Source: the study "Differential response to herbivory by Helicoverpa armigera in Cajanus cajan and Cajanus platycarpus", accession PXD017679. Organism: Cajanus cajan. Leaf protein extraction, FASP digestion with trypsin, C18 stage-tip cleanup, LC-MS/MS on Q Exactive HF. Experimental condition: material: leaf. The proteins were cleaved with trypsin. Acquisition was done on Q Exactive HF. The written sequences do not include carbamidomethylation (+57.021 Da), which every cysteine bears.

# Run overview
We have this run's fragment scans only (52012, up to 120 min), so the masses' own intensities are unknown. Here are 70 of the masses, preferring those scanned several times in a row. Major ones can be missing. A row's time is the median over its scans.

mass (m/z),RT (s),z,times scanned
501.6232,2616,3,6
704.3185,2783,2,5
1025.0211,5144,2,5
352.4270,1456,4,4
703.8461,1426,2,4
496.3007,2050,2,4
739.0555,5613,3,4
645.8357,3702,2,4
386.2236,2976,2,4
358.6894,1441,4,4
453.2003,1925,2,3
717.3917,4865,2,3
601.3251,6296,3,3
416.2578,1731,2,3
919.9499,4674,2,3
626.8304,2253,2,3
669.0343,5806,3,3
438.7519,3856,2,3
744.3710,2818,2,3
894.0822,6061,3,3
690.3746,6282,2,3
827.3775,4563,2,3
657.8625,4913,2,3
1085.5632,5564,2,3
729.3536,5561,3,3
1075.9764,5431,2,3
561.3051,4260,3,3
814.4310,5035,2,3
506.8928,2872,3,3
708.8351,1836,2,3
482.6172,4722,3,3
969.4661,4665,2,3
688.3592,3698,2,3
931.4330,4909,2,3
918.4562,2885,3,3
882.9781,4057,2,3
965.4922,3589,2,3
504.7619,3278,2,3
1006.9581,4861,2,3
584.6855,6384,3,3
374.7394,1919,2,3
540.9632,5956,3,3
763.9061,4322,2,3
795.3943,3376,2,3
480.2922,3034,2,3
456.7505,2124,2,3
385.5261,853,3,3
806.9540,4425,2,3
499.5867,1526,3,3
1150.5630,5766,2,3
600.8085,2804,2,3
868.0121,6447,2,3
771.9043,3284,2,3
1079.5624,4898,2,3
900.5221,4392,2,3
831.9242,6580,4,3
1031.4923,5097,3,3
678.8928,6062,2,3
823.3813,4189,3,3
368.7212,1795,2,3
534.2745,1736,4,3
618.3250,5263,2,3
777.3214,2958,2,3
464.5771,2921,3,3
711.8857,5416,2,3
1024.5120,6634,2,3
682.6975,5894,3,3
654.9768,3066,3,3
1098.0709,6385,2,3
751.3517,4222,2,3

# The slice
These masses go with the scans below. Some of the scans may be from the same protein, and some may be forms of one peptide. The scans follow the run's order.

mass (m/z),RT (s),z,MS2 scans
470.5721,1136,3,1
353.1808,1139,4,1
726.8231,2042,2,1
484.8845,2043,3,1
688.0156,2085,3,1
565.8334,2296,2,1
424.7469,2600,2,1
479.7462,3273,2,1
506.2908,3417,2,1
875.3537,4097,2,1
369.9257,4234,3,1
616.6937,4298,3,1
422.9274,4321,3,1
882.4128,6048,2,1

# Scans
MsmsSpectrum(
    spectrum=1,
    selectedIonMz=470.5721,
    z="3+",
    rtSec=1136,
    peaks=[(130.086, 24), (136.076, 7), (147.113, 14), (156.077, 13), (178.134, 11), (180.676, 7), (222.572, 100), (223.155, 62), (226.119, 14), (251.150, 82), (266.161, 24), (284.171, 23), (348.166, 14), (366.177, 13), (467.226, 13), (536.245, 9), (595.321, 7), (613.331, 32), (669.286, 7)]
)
Ranked matches:
* HLDTSDKSELHK	99%
Annotation: {"b2": 251.150, "a2": 223.155, "y5": 613.331, "y1-NH3": 130.086, "y2-H2O": 266.161, "y2": 284.171, "b3-H2O": 348.166, "y1": 147.113, "b3": 366.177, "b4": 467.226, "b5-H2O": 536.245, "b6": 669.286, "y5-H2O": 595.321}

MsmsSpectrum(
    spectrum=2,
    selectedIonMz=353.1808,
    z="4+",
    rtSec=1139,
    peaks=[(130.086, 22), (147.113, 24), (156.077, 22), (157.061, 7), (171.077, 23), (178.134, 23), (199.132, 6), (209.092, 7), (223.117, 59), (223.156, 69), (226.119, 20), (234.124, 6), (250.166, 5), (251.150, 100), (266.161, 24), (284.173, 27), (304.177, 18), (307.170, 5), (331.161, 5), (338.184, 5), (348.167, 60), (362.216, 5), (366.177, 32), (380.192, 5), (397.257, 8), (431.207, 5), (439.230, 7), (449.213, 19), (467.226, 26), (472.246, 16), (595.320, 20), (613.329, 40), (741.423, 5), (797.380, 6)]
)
Same neutral mass as scan 1, at another charge and at about the same time. Recurring here: that scan's b2, b3, b4, y1, y2 and y5.
Ranked matches:
* HLDTSDKSELHK	99%
Annotation: {"b2": 251.150, "a2": 223.156, "b3-H2O": 348.167, "y5": 613.329, "b3": 366.177, "y2": 284.173, "b4": 467.226, "y2-H2O": 266.161, "y1": 147.113, "y1-NH3": 130.086, "y5-H2O": 595.320, "b4-H2O": 449.213, "y8²⁺": 472.246, "y3": 397.257, "a4": 439.230, "y3²⁺": 199.132, "b7": 797.380, "y6": 741.423, "y6-H2O²⁺": 362.216, "internal SDK": 331.161, "internal ELH": 380.192, "a3": 338.184, "y5²⁺": 307.170}

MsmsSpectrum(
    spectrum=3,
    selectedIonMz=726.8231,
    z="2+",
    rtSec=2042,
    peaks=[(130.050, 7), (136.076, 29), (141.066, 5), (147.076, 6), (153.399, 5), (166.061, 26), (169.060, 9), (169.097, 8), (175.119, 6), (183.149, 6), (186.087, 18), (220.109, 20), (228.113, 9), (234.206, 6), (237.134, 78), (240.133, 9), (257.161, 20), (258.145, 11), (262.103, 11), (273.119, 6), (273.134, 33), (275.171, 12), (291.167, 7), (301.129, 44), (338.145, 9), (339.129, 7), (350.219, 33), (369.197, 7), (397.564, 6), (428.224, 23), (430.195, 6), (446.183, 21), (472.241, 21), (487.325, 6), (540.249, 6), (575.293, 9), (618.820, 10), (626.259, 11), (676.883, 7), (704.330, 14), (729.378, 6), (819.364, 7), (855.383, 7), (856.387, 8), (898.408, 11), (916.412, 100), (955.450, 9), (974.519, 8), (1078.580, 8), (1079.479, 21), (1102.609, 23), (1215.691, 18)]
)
Ranked matches:
* ANSTYPDEFHGSK	99%
Annotation: {"y8": 916.412, "Imm-Y": 136.076, "y4": 428.224, "y9": 1079.479, "b2": 186.087, "y6": 704.330, "internal PDEFH": 626.259, "y8-H2O": 898.408, "y5": 575.293, "b2-NH3": 169.060, "y3": 291.167, "y7": 819.364, "b3": 273.119, "y9²⁺": 540.249}
Probable co-eluting peptide: VHLKEQTELVQK, charge 2, m/z 726.41; its peaks: b2 237.134, y2 275.171, b3 350.219, y4 487.325, y8 974.519, y9 1102.609, y10 1215.691

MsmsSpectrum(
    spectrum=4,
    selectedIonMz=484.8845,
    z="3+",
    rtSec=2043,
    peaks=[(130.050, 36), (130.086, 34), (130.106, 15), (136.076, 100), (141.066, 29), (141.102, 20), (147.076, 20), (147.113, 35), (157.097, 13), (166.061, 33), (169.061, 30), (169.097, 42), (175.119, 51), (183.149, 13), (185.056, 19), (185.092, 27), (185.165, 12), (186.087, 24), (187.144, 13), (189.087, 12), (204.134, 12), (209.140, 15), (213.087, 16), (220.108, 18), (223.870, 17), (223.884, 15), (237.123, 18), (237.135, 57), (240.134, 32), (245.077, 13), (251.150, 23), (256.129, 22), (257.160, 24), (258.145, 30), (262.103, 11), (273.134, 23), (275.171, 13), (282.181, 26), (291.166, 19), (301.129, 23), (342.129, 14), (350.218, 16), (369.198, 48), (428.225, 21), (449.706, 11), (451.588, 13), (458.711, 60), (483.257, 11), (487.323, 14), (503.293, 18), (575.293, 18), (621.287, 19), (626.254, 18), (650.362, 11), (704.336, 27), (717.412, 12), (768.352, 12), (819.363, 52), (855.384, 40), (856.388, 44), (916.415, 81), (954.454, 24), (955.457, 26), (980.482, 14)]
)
The same neutral mass as scan 3, at another charge and at about the same time. The peaks in common include scan 3's b2, y3, y4, y5, y6, y7 and y8.
Ranked matches:
* ANSTYPDEFHGSK	99%
Annotation: {"Imm-Y": 136.076, "y8": 916.415, "y8²⁺": 458.711, "y7": 819.363, "y1": 147.113, "y1-NH3": 130.086, "b2-NH3": 169.061, "y6": 704.336, "b2": 186.087, "y4": 428.225, "y3": 291.166, "internal PDEFH": 626.254, "y5": 575.293, "internal PDE": 342.129, "y8-H2O²⁺": 449.706}

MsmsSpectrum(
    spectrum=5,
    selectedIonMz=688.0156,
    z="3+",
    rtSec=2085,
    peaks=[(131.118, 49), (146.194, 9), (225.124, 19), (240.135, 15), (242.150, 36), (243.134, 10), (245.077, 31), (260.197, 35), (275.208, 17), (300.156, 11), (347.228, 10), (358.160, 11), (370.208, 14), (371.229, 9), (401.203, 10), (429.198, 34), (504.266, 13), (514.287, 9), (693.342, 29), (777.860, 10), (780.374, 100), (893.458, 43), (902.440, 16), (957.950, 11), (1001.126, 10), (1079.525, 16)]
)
Ranked matches:
* LQQLKDEQGELSSSDEKK	90%
Annotation: {"y7": 780.374, "y8": 893.458, "b2": 242.150, "internal DE": 245.077, "y6": 693.342, "b2-NH3": 225.124, "y2": 275.208, "y16-NH3²⁺": 902.440, "y10": 1079.525, "b3": 370.208, "internal GEL": 300.156, "internal EL": 243.134}

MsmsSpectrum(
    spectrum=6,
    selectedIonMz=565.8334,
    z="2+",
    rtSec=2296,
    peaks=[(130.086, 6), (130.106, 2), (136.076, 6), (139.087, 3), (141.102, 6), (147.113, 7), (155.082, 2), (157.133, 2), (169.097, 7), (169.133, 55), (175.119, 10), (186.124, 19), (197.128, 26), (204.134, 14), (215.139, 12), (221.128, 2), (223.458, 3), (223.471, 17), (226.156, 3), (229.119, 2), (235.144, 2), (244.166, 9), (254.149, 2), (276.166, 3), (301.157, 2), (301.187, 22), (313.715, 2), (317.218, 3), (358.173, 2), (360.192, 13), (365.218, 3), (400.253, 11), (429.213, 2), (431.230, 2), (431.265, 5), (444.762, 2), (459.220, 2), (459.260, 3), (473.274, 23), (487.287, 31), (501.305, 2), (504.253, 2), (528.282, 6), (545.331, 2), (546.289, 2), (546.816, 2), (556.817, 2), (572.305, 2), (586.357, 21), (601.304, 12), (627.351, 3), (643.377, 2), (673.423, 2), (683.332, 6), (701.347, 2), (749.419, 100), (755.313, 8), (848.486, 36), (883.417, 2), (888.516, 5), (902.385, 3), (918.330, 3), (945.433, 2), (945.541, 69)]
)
Ranked matches:
* GKPVYVSVGPK	99%
Annotation: {"y7": 749.419, "y9": 945.541, "internal PV-CO": 169.133, "y8": 848.486, "y5": 487.287, "internal PV": 197.128, "y9²⁺": 473.274, "y3": 301.187, "y6": 586.357, "b2": 186.124, "internal PVY": 360.192, "y4": 400.253, "y2": 244.166, "b2-NH3": 169.097, "y1": 147.113, "y1-NH3": 130.086, "Imm-Y": 136.076, "b5-NH3": 528.282, "y2-H2O": 226.156, "internal PVYV": 459.260, "b6-NH3": 627.351, "b4-NH3": 365.218, "y5-H2O²⁺": 235.144, "internal PVYVS": 546.289, "internal VGP": 254.149, "internal GP": 155.082}

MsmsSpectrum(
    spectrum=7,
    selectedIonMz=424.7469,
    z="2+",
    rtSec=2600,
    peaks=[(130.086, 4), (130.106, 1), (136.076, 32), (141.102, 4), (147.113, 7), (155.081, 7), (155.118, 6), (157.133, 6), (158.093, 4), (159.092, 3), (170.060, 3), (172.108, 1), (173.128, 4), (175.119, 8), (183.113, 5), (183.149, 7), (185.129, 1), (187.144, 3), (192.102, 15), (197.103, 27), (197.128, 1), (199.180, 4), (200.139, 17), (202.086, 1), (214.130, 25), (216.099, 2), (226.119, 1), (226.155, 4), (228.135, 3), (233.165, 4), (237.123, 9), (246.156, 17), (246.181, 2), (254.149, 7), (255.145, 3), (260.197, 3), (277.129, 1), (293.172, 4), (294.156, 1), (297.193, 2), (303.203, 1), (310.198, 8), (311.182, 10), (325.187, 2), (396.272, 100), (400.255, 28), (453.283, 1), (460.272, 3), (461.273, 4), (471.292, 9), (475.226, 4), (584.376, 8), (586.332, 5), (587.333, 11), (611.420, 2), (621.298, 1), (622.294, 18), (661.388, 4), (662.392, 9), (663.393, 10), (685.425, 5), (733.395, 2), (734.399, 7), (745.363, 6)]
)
Ranked matches:
* YTIAPGVK	99%
Annotation: {"Imm-Y": 136.076, "y4": 400.255, "y5": 471.292, "a2": 237.123, "y6": 584.376, "y1": 147.113, "internal PGV": 254.149, "y7": 685.425, "y1-NH3": 130.086, "internal APGV": 325.187, "y2": 246.181, "internal APG": 226.119, "y3": 303.203}

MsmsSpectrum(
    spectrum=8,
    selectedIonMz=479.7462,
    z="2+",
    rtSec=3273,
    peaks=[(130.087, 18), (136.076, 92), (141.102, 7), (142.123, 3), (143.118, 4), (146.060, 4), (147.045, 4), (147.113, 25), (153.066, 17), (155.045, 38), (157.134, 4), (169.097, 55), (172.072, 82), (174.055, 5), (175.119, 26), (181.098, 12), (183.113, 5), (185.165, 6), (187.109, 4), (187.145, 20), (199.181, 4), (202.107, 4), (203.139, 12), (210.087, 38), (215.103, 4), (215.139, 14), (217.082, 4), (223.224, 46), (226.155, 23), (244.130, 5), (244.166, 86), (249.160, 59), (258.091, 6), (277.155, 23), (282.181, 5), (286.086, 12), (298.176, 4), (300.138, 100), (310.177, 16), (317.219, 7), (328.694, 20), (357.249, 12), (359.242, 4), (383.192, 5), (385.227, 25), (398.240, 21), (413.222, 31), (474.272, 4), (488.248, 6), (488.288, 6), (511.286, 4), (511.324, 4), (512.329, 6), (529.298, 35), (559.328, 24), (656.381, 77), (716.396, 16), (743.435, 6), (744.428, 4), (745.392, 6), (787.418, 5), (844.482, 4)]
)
Ranked matches:
* GNMPAMLPK	99%
Annotation: {"internal MPA": 300.138, "y2": 244.166, "b2": 172.072, "y6": 656.381, "b2-NH3": 155.045, "internal PAML": 413.222, "y1": 147.113, "y5": 559.328, "y2-H2O": 226.155, "y6²⁺": 328.694, "y1-NH3": 130.087, "b3-NH3": 286.086, "y3": 357.249, "y4": 488.288, "y7": 787.418}

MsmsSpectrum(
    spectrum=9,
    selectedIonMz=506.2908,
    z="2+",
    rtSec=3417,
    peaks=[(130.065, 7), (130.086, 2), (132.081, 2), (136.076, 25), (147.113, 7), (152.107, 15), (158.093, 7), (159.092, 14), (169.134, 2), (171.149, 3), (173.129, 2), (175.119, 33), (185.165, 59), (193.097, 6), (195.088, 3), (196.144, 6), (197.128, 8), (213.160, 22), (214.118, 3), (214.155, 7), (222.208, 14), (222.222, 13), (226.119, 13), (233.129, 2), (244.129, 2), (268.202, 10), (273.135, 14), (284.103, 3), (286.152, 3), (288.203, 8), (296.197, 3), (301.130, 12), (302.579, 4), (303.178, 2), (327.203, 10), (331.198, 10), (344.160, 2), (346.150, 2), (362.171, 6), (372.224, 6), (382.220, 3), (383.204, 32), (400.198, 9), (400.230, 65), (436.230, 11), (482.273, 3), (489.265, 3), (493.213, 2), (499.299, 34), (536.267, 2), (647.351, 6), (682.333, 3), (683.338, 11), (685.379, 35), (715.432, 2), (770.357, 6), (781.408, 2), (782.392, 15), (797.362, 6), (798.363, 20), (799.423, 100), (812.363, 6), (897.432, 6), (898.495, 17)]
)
Ranked matches:
* IVNWVPQR	99%
Annotation: {"y6": 799.423, "y3": 400.230, "a2": 185.165, "y5": 685.379, "y4": 499.299, "y1": 175.119, "y3-NH3": 383.204, "b2": 213.160, "y7": 898.495, "y6-NH3": 782.392, "Imm-W": 159.092, "internal NW-CO": 273.135, "internal PQ": 226.119, "internal NW": 301.130, "b3": 327.203, "internal VNW": 400.198, "internal VP": 197.128, "y1-NH3": 158.093, "y3-H2O": 382.220, "y2-NH3": 286.152, "y4-NH3": 482.273, "internal VN": 214.118, "internal VP-CO": 169.134, "y2": 303.178}

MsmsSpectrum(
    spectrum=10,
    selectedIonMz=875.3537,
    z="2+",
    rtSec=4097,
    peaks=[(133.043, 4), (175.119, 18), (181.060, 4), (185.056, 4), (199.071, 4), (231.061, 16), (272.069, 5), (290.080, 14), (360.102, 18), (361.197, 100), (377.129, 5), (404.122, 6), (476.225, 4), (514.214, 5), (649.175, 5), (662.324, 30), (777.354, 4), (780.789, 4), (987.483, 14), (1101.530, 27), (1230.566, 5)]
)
Ranked matches: no reliable match

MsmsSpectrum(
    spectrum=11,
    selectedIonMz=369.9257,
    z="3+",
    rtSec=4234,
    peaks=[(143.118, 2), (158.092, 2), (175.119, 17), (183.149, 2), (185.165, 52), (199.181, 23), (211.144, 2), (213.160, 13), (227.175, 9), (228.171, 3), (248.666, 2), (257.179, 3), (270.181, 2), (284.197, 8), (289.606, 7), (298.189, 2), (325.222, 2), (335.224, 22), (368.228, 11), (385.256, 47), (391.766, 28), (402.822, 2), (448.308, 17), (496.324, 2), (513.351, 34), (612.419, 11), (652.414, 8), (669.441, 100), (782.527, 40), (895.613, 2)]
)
Ranked matches:
* LVLLGVKPIR	99%
Annotation: {"y6": 669.441, "a2": 185.165, "y3": 385.256, "y7": 782.527, "y4": 513.351, "y7²⁺": 391.766, "internal LL-CO": 199.181, "y6²⁺": 335.224, "y1": 175.119, "y8²⁺": 448.308, "b2": 213.160, "y3-NH3": 368.228, "y5": 612.419, "internal LL": 227.175, "internal LLG": 284.197, "y6-NH3": 652.414, "y4²⁺": 257.179, "internal VK": 228.171, "internal VKP": 325.222, "internal LGV": 270.181, "internal PI": 211.144, "y8": 895.613, "y4-NH3": 496.324, "internal PI-CO": 183.149, "y1-NH3": 158.092, "y4-NH3²⁺": 248.666}

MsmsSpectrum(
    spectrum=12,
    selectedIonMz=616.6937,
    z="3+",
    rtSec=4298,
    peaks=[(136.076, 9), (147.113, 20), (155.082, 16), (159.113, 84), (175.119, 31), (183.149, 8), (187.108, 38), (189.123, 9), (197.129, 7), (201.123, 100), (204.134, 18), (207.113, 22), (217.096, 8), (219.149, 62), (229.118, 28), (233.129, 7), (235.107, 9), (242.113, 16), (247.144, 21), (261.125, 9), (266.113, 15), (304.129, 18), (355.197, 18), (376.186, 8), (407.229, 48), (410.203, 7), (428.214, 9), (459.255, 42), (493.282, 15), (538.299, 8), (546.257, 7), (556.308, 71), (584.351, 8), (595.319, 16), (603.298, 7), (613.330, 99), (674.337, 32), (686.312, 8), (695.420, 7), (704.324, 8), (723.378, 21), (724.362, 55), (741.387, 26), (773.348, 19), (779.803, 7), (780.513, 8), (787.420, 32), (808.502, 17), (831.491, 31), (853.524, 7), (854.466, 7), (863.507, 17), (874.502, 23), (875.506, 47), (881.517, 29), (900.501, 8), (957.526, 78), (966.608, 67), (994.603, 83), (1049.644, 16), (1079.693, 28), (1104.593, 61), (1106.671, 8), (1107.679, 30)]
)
Ranked matches:
* SVLQRPISLIQGPPGTGK	99%
Annotation: {"internal IS": 201.123, "y7": 613.330, "a2": 159.113, "b9": 994.603, "y6": 556.308, "a9": 966.608, "y8-NH3": 724.362, "y5": 459.255, "b2": 187.108, "y16²⁺": 831.491, "b10": 1107.679, "b8": 881.517, "a10": 1079.693, "y8": 741.387, "y8-H2O": 723.378, "y1": 147.113, "y2": 204.134, "b8-H2O": 863.507, "y7-H2O": 595.319, "internal GP": 155.082, "b5": 584.351, "y6-H2O": 538.299, "a8": 853.524, "internal PPGTG": 410.203, "y9": 854.466, "b13²⁺": 695.420}

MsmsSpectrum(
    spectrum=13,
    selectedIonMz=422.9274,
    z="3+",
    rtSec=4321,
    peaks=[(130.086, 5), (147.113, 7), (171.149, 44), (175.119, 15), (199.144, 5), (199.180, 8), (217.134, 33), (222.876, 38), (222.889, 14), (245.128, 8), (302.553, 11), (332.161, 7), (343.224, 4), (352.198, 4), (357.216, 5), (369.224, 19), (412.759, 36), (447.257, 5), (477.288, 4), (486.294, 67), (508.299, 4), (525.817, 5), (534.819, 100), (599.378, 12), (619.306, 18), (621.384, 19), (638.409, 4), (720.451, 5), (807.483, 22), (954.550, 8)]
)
Ranked matches:
* VVPFSVLRPPR	99%
Annotation: {"y9²⁺": 534.819, "y8²⁺": 486.294, "a2": 171.149, "y7²⁺": 412.759, "internal PF-CO": 217.134, "y7-NH3": 807.483, "y3": 369.224, "y5-NH3": 621.384, "y1": 175.119, "internal PF": 245.128, "y8-NH3": 954.550, "internal PFS": 332.161, "b2": 199.144, "y6-NH3": 720.451, "y9-H2O²⁺": 525.817, "internal FSVL": 447.257, "y3-NH3": 352.198, "y8-H2O²⁺": 477.288, "y5": 638.409, "y4-NH3": 508.299}

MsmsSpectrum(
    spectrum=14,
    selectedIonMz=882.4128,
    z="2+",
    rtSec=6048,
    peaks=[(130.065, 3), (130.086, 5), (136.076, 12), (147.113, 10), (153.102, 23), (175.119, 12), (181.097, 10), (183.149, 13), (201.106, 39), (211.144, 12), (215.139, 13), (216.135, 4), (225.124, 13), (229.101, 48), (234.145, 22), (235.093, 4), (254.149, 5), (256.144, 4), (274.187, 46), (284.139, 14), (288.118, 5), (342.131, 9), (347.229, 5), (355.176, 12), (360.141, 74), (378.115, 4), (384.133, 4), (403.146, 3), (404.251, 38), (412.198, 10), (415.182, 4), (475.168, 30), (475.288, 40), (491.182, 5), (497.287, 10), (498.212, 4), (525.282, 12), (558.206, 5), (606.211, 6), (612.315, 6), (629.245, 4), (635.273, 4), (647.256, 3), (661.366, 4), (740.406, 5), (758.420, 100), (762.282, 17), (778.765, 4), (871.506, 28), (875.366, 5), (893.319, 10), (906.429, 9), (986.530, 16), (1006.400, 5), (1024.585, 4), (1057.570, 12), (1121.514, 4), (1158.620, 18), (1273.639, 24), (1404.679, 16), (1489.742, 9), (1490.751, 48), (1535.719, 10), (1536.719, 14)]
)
Ranked matches:
* MPMMDTADLPWAGLSK	99%
Annotation: {"y7": 758.420, "b3": 360.141, "b2": 229.101, "y5": 475.288, "a2": 201.106, "y4": 404.251, "internal PMMD": 475.168, "y8": 871.506, "y12": 1273.639, "y2": 234.145, "y11": 1158.620, "y13": 1404.679, "y9": 986.530, "internal PW": 284.139, "y14 13C": 1536.719, "internal LP-CO": 183.149, "internal PWA": 355.176, "internal LP": 211.144, "internal PWAGL": 525.282, "y10": 1057.570, "b8": 893.319, "y14": 1535.719, "y1": 147.113, "internal PWAG": 412.198, "b3-H2O": 342.131, "b5": 606.211, "internal PWAGLS": 612.315, "y7-H2O": 740.406, "internal DTA": 288.118, "y3": 347.229, "y1-NH3": 130.086, "b9": 1006.400, "b4": 491.182, "y2-H2O": 216.135, "internal MMD": 378.115, "y6": 661.366, "internal PW-CO": 256.144, "internal PMMDTA": 647.256, "internal DTAD": 403.146}

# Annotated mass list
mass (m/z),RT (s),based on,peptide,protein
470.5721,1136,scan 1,HLDTSDKSELHK,Regulator of nonsense transcripts 1 isogeny (A0A151TIY4)
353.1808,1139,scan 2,HLDTSDKSELHK,Regulator of nonsense transcripts 1 isogeny (A0A151TIY4)
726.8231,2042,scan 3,ANSTYPDEFHGSK,Cytokinin-O-glucosyltransferase 2 (A0A151TCH0)
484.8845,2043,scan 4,ANSTYPDEFHGSK,Cytokinin-O-glucosyltransferase 2 (A0A151TCH0)
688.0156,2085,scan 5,LQQLKDEQGELSSSDEKK,Regulator of nonsense transcripts 1 isogeny (A0A151TIY4)
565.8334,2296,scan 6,GKPVYVSVGPK,Dehydration-responsive protein RD22 (A0A151TDU1)
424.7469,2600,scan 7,YTIAPGVK,Dehydration-responsive protein RD22 (A0A151TDU1)
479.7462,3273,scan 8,GNMPAMLPK,Cytokinin-O-glucosyltransferase 2 (A0A151TCH0)
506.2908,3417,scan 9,IVNWVPQR,Cytokinin-O-glucosyltransferase 2 (A0A151TCH0)
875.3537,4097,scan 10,not assigned,-
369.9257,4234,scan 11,LVLLGVKPIR,Regulator of nonsense transcripts 1 isogeny (A0A151TIY4)
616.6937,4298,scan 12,SVLQRPISLIQGPPGTGK,Regulator of nonsense transcripts 1 isogeny (A0A151TIY4)
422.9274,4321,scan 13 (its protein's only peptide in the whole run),VVPFSVLRPPR,Oligosaccharyltransferase complex subunit ostc-A (A0A151TPH8) (rests on one peptide)
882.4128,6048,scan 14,MPMMDTADLPWAGLSK,Cytokinin-O-glucosyltransferase 2 (A0A151TCH0)

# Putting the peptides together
- Scans 1, 2, 5, 11 and 12: 4 peptides of Regulator of nonsense transcripts 1 isogeny (KK1_013334, A0A151TIY4). These scans cover residues 492-509, 578-607 and 701-710 of its 1265 residues.
- Scans 3, 4, 8, 9 and 14: 4 peptides of Cytokinin-O-glucosyltransferase 2 (KK1_019344, A0A151TCH0). These scans cover residues 469-477, 558-573, 689-701 and 704-711 of its 826 residues.
- Scans 6 and 7: 2 peptides of Dehydration-responsive protein RD22 (KK1_011423, A0A151TDU1). These scans cover residues 85-95 and 232-239 of its 328 residues.